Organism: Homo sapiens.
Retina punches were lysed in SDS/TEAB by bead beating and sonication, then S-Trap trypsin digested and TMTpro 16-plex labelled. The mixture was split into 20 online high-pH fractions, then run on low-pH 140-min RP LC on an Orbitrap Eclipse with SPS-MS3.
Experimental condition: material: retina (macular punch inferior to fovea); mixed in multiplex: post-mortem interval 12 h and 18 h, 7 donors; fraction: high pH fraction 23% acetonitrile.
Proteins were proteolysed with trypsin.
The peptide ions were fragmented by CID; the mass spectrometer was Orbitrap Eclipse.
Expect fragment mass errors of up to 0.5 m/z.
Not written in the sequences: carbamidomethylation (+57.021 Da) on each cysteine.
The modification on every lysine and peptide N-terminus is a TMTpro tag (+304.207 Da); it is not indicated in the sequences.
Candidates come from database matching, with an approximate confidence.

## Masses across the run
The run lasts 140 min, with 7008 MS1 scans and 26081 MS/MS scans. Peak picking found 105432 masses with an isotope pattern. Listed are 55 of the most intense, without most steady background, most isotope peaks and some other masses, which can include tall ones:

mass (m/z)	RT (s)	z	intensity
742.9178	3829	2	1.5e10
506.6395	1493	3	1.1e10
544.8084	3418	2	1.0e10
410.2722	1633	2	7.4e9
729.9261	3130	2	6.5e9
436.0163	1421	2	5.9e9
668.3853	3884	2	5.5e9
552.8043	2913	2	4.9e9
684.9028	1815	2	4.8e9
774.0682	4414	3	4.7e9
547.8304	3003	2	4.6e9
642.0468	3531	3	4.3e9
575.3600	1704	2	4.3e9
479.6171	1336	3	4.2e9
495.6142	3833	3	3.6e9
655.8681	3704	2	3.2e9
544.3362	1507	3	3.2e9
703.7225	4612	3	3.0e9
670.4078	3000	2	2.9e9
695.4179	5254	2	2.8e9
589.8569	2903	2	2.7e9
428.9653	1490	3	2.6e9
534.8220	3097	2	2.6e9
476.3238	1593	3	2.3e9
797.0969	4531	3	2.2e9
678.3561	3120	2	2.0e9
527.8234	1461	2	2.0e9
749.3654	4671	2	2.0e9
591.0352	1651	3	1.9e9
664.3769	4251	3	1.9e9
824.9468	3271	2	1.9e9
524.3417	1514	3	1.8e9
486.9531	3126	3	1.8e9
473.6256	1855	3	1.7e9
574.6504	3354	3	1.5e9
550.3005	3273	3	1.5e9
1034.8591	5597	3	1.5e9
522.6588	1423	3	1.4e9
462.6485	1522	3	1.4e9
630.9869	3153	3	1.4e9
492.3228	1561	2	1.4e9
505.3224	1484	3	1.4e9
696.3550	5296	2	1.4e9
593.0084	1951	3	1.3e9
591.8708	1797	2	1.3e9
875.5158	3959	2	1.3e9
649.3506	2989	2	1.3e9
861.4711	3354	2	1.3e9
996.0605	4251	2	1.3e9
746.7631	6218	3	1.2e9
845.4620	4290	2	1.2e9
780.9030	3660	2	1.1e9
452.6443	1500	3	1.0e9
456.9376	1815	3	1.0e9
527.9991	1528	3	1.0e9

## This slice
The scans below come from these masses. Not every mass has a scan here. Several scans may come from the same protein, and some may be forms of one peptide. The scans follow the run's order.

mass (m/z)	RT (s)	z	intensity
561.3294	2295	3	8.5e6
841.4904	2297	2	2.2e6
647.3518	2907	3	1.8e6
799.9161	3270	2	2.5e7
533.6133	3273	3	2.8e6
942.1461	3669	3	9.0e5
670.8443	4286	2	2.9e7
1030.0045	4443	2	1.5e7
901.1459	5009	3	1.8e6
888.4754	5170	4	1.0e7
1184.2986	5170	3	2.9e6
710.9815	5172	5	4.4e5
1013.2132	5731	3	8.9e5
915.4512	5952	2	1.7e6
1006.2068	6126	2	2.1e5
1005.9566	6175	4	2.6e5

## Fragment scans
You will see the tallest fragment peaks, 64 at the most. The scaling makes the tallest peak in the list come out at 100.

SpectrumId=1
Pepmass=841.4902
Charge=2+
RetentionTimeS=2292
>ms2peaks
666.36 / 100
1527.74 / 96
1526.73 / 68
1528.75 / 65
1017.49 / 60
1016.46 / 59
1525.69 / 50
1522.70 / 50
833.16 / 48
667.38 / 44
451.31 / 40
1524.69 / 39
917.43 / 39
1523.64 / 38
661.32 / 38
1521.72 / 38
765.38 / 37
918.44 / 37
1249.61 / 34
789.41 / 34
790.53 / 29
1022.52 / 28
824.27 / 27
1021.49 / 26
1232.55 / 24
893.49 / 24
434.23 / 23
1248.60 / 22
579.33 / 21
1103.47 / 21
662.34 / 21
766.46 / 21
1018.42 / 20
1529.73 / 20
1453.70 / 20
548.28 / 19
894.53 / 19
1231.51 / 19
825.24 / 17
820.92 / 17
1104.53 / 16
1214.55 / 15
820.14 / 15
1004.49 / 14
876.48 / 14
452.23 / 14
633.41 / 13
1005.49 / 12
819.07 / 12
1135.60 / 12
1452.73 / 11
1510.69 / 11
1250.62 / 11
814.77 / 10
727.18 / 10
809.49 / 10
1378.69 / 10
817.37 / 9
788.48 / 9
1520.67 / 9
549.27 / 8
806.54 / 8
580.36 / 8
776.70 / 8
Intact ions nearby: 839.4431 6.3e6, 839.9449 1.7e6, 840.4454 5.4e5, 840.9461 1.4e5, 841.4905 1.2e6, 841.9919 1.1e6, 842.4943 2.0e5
Leading candidate: ENIQQVSQK - confident
Ion assignments:
451.31 → y1 +K
579.33 → y2 +Q
666.36 → y3 +S
765.38 → y4 +V
893.49 → y5 +Q
1021.49 → y6 +Q
1248.60 → y8 +NI
434.23 → b1 +E
548.28 → b2 +N
661.32 → b3 +I
789.41 → b4 +Q
917.43 → b5 +Q
1016.46 → b6 +V
1103.47 → b7 +S
1231.51 → b8 +Q
876.48 → y5-NH3
1004.49 → y6-NH3
1214.55 → b8-NH3
633.41 → a3
452.23 → y1 13C
549.27 → b2 13C
580.36 → y2 13C
662.34 → b3 13C
667.38 → y3 13C
766.46 → y4 13C
1104.53 → b7 13C

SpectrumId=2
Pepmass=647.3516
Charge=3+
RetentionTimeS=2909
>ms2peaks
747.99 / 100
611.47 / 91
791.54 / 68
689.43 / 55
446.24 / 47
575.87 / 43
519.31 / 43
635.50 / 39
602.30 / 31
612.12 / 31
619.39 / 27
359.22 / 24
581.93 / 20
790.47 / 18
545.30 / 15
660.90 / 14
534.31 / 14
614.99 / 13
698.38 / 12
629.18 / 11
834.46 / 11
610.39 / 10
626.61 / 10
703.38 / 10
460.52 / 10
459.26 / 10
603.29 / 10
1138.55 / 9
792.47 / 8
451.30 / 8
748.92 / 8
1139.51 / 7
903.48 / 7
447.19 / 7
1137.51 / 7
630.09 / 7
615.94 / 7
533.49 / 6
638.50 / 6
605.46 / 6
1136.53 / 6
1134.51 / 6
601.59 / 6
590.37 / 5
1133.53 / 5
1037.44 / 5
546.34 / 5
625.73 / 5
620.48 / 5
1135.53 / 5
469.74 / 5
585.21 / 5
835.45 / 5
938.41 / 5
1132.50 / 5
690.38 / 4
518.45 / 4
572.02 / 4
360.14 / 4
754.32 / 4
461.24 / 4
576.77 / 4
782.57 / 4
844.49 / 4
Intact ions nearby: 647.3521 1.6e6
Leading candidate: AQSPSYVISTGVSPSR - fairly confident
Ion assignments:
359.22 → y3 +PSR
446.24 → y4 +S
545.30 → y5 +V
602.30 → y6 +G
703.38 → y7 +T
790.47 → y8 +S
903.48 → y9 +I
938.41 → b6
519.31 → b7++ +V
575.87 → b8++ +I
619.39 → b9++ +S
698.38 → b11++ +TG
747.99 → b12++ +V
791.54 → b13++ +S
610.39 → b9-H2O++
660.90 → b10-H2O++
689.43 → b11-H2O++
360.14 → y3 13C
447.19 → y4 13C
546.34 → y5 13C
603.29 → y6 13C

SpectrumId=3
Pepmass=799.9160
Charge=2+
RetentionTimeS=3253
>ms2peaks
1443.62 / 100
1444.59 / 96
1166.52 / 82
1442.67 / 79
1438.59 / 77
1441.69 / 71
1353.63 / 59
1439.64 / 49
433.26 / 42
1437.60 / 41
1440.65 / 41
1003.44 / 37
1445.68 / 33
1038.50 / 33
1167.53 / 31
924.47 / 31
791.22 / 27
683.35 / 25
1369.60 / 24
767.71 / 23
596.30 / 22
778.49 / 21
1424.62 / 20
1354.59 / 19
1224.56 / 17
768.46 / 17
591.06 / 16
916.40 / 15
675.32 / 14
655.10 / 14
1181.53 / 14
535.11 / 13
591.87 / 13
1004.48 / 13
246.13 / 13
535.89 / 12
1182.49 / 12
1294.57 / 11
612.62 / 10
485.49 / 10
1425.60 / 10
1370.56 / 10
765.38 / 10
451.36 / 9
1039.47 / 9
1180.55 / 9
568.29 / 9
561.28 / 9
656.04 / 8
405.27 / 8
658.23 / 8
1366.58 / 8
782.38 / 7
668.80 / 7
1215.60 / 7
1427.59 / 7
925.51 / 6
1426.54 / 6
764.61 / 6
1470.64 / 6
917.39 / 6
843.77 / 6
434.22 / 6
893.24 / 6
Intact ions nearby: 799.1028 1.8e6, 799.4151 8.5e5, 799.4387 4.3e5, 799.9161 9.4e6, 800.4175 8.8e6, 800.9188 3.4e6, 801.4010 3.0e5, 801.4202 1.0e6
Leading candidate: QYSLQNWEAR - confident
Ion assignments:
246.13 → y2 +AR
561.28 → y4 +WE
675.32 → y5 +N
916.40 → y7 +LQ
1003.44 → y8 +S
1166.52 → y9 +Y
433.26 → b1 +Q
596.30 → b2 +Y
683.35 → b3 +S
924.47 → b5 +LQ
1038.50 → b6 +N
1224.56 → b7 +W
1353.63 → b8 +E
1424.62 → b9 +A
658.23 → y5-NH3
778.49 → b4-H2O
405.27 → a1
568.29 → a2
434.22 → b1 13C
917.39 → y7 13C
925.51 → b5 13C
1004.48 → y8 13C
1039.47 → b6 13C
1167.53 → y9 13C
1354.59 → b8 13C
1425.60 → b9 13C

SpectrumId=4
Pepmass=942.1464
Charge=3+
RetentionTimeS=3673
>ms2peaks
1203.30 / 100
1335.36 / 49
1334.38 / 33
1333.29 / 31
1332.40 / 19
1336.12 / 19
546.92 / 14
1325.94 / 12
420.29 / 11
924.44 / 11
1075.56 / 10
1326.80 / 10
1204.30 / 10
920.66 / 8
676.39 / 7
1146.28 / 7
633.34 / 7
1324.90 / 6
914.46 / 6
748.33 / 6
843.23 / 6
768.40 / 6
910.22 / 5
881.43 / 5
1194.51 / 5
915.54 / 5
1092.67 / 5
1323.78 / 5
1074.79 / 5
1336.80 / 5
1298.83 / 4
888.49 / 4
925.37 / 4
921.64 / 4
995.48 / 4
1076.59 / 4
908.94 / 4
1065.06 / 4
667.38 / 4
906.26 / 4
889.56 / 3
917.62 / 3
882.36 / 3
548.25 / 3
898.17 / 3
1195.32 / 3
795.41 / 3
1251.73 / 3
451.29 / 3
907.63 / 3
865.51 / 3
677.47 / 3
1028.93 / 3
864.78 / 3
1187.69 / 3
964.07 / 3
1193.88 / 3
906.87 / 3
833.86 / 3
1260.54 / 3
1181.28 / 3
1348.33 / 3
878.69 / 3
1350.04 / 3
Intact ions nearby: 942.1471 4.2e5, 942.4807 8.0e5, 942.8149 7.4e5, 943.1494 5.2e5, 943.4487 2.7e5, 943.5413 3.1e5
Leading candidate: N[Deamidated]NYALNTTATYAEPYRPIQYR - leaning; alternatively NN[Deamidated]YALNTTATYAEPYRPIQYR - doubtful
Same sequence; the site is what is uncertain.
Ion assignments, taking the likeliest candidate:
1092.67 → y8
546.92 → y8++
1146.28 → y19++
1203.30 → y20++ +N
420.29 → b1 +N[Deamidated]
768.40 → b4 +NYA
881.43 → b5 +L
1325.94 → b20++
882.36 → b5 13C

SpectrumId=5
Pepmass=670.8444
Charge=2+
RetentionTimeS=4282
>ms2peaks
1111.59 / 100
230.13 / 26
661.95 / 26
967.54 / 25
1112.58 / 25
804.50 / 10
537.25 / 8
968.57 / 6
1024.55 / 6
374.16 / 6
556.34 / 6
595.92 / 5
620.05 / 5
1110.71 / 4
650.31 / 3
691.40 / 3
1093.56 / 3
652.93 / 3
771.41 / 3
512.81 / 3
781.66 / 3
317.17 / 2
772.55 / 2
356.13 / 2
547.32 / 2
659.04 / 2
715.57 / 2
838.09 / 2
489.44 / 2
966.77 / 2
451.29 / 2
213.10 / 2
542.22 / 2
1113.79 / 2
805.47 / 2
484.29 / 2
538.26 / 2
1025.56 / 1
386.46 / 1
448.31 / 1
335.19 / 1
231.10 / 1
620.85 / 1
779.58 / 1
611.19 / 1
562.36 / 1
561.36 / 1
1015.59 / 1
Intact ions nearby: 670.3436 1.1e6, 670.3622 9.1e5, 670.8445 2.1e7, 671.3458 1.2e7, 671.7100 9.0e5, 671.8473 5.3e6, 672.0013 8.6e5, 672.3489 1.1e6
Leading candidate: AWELYGSPN - confident
Ion assignments:
230.13 → y2 +PN
317.17 → y3 +S
374.16 → y4 +G
537.25 → y5 +Y
650.31 → y6 +L
562.36 → b2 +AW
691.40 → b3 +E
804.50 → b4 +L
967.54 → b5 +Y
1024.55 → b6 +G
1111.59 → b7 +S
356.13 → y4-H2O
1093.56 → b7-H2O
661.95 → parent-H2O++
538.26 → y5 13C
805.47 → b4 13C
968.57 → b5 13C
1025.56 → b6 13C
1112.58 → b7 13C

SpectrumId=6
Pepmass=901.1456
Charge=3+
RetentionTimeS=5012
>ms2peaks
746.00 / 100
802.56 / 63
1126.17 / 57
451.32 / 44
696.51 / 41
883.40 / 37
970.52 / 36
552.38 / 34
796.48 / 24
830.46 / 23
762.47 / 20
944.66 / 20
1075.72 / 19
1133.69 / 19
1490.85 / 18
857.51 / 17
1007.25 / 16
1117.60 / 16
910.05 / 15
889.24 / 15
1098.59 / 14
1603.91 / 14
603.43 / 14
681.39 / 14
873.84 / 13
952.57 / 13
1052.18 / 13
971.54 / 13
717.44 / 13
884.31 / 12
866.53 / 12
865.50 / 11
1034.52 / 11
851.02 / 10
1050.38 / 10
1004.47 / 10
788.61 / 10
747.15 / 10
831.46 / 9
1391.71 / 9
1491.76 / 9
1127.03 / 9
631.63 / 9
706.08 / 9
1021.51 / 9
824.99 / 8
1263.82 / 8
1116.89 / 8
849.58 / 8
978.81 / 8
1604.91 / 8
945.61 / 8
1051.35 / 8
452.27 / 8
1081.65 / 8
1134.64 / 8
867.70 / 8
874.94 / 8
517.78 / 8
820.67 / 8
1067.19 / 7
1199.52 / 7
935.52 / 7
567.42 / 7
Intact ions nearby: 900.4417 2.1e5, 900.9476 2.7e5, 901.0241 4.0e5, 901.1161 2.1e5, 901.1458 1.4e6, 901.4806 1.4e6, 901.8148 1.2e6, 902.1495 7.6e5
Leading candidate: NALNIGM[Oxidation]VEEVLQSSDETK - confident
Ion assignments:
451.32 → y1 +K
552.38 → y2 +T
681.39 → y3 +E
796.48 → y4 +D
883.40 → y5 +S
970.52 → y6 +S
1098.59 → y7 +Q
1050.38 → y16++
603.43 → b3 +NAL
717.44 → b4 +N
830.46 → b5 +I
1034.52 → b7 +GM[Oxidation]
517.78 → b7++
1133.69 → b8 +V
567.42 → b8++
1391.71 → b10 +EE
696.51 → b10++
1490.85 → b11 +V
746.00 → b11++
1603.91 → b12 +L
802.56 → b12++
910.05 → b14++ +QS
1075.72 → b17++ +SDE
1126.17 → b18++ +T
865.50 → y5-H2O
952.57 → y6-H2O
1081.65 → y7-NH3
857.51 → b13-H2O++
944.66 → b15-H2O++
866.53 → b13++ or y5-NH3
452.27 → y1 13C
831.46 → b5 13C
884.31 → y5 13C
971.54 → y6 13C
1134.64 → b8 13C
1491.76 → b11 13C
1604.91 → b12 13C

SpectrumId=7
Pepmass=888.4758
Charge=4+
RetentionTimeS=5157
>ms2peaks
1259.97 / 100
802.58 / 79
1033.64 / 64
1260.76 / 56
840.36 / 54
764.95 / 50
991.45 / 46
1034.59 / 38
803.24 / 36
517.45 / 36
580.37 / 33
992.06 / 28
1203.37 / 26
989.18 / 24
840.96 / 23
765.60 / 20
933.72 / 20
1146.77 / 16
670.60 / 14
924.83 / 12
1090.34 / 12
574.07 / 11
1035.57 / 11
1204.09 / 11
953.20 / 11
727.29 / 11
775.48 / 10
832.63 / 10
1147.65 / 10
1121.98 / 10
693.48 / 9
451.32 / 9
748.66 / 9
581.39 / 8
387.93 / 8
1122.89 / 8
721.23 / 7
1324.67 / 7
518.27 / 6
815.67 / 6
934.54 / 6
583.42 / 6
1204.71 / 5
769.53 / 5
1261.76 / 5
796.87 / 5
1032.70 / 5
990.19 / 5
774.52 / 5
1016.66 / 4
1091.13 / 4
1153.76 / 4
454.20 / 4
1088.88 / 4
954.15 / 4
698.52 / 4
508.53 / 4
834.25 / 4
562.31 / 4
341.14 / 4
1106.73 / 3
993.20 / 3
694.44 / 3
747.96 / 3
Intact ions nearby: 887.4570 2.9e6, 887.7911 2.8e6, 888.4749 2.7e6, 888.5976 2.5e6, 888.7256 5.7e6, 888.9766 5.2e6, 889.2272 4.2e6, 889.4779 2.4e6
Leading candidate: ADLESESFRPNLSDPSELLLPDQIEK - fairly confident
Ion assignments:
451.32 → y1 +K
580.37 → y2 +E
693.48 → y3 +I
1033.64 → y6 +PDQ
517.45 → y6++
574.07 → y7++ +L
1106.73 → y17++
670.60 → b9++
832.63 → b12++ +PNL
933.72 → b14++ +SD
1090.34 → b17++ +PSE
1203.37 → b19++ +LL
562.31 → y2-H2O
802.58 → b5-H2O
1146.77 → y7 or b18++
1259.97 → b20++ or y8
581.39 → y2 13C
694.44 → y3 13C
1034.59 → y6 13C

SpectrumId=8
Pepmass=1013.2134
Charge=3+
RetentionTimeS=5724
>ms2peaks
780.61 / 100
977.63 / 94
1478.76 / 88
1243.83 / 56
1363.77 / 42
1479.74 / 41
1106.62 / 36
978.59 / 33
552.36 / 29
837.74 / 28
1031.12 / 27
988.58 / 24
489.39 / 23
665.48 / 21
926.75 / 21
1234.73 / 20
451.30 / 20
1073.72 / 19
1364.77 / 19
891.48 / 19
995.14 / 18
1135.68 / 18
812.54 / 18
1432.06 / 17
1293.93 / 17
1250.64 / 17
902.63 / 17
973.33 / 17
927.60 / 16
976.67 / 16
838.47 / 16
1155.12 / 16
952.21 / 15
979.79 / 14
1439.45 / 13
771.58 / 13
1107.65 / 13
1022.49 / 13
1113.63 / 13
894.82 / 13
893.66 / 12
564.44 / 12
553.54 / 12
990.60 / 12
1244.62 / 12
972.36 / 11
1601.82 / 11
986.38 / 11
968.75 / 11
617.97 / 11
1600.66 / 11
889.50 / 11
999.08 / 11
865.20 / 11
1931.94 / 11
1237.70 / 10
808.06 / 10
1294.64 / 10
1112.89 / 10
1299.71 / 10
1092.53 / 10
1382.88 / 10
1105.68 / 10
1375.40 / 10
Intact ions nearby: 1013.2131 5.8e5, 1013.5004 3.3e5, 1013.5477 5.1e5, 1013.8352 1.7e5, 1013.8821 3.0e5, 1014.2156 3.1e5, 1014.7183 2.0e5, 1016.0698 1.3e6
Leading candidate: LLDNEVFDLDPDLQEPSQITK - confident
Ion assignments:
451.30 → y1 +K
552.36 → y2 +T
665.48 → y3 +I
977.63 → y6 +PSQ
489.39 → y6++
1106.62 → y7 +E
1234.73 → y8 +Q
617.97 → y8++
780.61 → y11++ +PDL
894.82 → y13++ +LD
952.21 → y14++ +D
889.50 → b5
988.58 → b6 +V
1135.68 → b7 +F
1250.64 → b8 +D
1363.77 → b9 +L
1478.76 → b10 +D
902.63 → b13++ +PDL
1931.94 → b14 +Q
1031.12 → b15++ +E
1243.83 → b19++
1294.64 → b20++ +T
771.58 → y11-H2O++
893.66 → b13-H2O++
553.54 → y2 13C
978.59 → y6 13C
1107.65 → y7 13C
1364.77 → b9 13C
1479.74 → b10 13C

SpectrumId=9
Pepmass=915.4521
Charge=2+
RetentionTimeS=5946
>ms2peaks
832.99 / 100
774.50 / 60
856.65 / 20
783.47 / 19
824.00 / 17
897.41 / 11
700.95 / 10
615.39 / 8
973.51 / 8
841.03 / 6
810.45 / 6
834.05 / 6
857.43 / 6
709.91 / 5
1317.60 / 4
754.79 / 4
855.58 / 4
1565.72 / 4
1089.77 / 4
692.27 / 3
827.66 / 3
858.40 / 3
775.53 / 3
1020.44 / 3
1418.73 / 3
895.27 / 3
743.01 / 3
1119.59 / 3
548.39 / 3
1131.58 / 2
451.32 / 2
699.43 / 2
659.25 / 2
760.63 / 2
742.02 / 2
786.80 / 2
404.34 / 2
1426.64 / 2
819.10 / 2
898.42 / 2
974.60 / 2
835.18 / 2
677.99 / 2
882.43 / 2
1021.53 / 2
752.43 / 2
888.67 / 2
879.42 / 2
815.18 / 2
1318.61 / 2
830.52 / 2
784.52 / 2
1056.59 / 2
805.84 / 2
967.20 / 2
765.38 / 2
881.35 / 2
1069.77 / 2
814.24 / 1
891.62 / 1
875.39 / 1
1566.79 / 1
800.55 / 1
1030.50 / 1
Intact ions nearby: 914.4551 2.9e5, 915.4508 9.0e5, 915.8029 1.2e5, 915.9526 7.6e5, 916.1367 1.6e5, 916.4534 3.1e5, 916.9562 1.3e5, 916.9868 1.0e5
Leading candidate: VSDGFYGTGETFVF - fairly confident
Ion assignments:
699.43 → y6
1020.44 → y9 +YGT
1426.64 → y13
404.34 → b1 +V
810.45 → b5
973.51 → b6 +Y
1030.50 → b7 +G
1131.58 → b8 +T
1317.60 → b10 +GE
1418.73 → b11 +T
1565.72 → b12 +F
974.60 → b6 13C
1021.53 → y9 13C
1318.61 → b10 13C
1566.79 → b12 13C

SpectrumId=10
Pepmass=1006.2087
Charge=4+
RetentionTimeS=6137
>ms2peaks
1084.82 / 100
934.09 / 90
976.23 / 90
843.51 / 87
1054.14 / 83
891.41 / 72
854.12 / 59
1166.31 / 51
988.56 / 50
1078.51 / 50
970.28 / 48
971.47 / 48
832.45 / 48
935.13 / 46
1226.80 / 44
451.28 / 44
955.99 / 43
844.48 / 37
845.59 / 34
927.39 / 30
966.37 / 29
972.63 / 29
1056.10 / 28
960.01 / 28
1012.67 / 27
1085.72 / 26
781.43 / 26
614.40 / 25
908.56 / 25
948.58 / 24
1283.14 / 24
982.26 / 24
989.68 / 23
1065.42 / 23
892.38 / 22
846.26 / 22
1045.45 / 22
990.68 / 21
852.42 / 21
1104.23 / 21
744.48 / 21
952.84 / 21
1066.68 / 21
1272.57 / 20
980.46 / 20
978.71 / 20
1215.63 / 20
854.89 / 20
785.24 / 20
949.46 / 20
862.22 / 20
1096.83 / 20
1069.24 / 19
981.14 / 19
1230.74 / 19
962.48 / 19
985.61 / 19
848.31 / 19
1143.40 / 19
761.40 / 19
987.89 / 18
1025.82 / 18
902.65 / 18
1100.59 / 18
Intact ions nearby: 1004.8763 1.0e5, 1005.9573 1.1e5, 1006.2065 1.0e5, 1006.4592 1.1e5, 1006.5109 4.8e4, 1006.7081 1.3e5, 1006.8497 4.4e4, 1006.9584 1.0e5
Leading candidate: NDPLVQEN[Deamidated]GCEEYGIMCPMEEVMSAAM[Oxidation]YK picked at isotope +1 - fairly confident
Ion assignments:
451.28 → y1 +K
614.40 → y2 +Y
761.40 → y3 +M[Oxidation]
832.45 → y4 +A
854.12 → y12++
934.09 → y13++ +C
1056.10 → y15++ +IM
1084.82 → y16++ +G
1166.31 → y17++ +Y
1230.74 → y18++ +E
744.48 → b4
843.51 → b5 +V
1100.59 → b7 +QE
1215.63 → b8 +N[Deamidated]
1272.57 → b9 +G
955.99 → b14++
1012.67 → b15++ +I
844.48 → b5 13C

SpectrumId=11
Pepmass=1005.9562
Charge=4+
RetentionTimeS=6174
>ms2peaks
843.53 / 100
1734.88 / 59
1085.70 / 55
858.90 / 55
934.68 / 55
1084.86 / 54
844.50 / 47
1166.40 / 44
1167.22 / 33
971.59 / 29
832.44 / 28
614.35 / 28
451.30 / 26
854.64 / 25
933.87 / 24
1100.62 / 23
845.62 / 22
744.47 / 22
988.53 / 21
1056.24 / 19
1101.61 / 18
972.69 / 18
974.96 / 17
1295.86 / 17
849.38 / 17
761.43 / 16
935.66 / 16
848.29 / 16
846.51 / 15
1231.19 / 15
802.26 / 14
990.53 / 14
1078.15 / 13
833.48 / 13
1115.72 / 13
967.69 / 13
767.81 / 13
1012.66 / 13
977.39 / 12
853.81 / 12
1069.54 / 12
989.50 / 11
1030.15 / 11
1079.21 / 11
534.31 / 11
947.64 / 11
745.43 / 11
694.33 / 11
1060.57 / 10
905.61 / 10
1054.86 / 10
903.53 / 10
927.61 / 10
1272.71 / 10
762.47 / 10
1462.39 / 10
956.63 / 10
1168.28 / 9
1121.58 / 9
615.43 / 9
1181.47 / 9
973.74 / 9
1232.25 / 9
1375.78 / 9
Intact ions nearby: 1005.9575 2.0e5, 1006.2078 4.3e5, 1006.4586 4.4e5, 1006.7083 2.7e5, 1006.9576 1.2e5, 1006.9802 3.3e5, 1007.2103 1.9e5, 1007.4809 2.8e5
Leading candidate: NDPLVQEN[Deamidated]GCEEYGIMCPMEEVMSAAM[Oxidation]YK - leaning
Ion assignments:
451.30 → y1 +K
761.43 → y3 +M[Oxidation]Y
832.44 → y4 +A
903.53 → y5 +A
990.53 → y6 +S
1121.58 → y7 +M
1056.24 → y15++
1084.86 → y16++ +G
1166.40 → y17++ +Y
534.31 → b2 +ND
744.47 → b4 +PL
843.53 → b5 +V
971.59 → b6 +Q
1100.62 → b7 +E
1272.71 → b9 +N[Deamidated]G
927.61 → b13++
1012.66 → b15++ +GI
1078.15 → b16++ +M
614.35 → y2 or b3-NH3
745.43 → b4 13C
762.47 → y3 13C
833.48 → y4 13C
844.50 → b5 13C
972.69 → b6 13C
1101.61 → b7 13C

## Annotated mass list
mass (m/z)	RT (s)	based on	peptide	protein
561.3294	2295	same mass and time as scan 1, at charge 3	ENIQQVSQK	OXR1
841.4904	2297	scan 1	ENIQQVSQK	OXR1
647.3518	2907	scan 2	AQSPSYVISTGVSPSR	PKP4
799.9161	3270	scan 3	QYSLQNWEAR	GSS
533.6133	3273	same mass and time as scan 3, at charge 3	QYSLQNWEAR	GSS
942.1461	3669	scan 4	N[Deamidated]NYALNTTATYAEPYRPIQYR (site uncertain)	PKP4
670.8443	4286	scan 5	AWELYGSPN	GSS
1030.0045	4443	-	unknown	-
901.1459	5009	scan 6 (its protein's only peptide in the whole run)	NALNIGM[Oxidation]VEEVLQSSDETK	ECHDC1 (rests on one peptide)
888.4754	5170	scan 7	ADLESESFRPNLSDPSELLLPDQIEK	OXR1
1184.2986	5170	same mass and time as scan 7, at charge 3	ADLESESFRPNLSDPSELLLPDQIEK	OXR1
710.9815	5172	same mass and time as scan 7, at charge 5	ADLESESFRPNLSDPSELLLPDQIEK	OXR1
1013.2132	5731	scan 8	LLDNEVFDLDPDLQEPSQITK	TBC1D8
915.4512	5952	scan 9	VSDGFYGTGETFVF	OXR1
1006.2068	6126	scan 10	NDPLVQEN[Deamidated]GCEEYGIMCPMEEVMSAAM[Oxidation]YK picked at isotope +1	OXR1
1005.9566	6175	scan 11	NDPLVQEN[Deamidated]GCEEYGIMCPMEEVMSAAM[Oxidation]YK (uncertain)	OXR1, if the peptide is right

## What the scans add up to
- Scans 1, 7, 9 and 10: 4 peptides of Oxidation resistance protein 1 (OXR1, Q8N573). These scans cover residues 247-275, 520-528, 697-722 and 785-798 of its 874 residues. Scan 11 may belong here too.
- Scans 2 and 4: 2 peptides of Plakophilin-4 (PKP4, Q99569). These scans cover residues 219-234 and 468-488 of its 1192 residues.
- Scans 3 and 5: 2 peptides of Glutathione synthetase (GSS, P48637). These scans cover residues 195-203 and 274-283 of its 474 residues.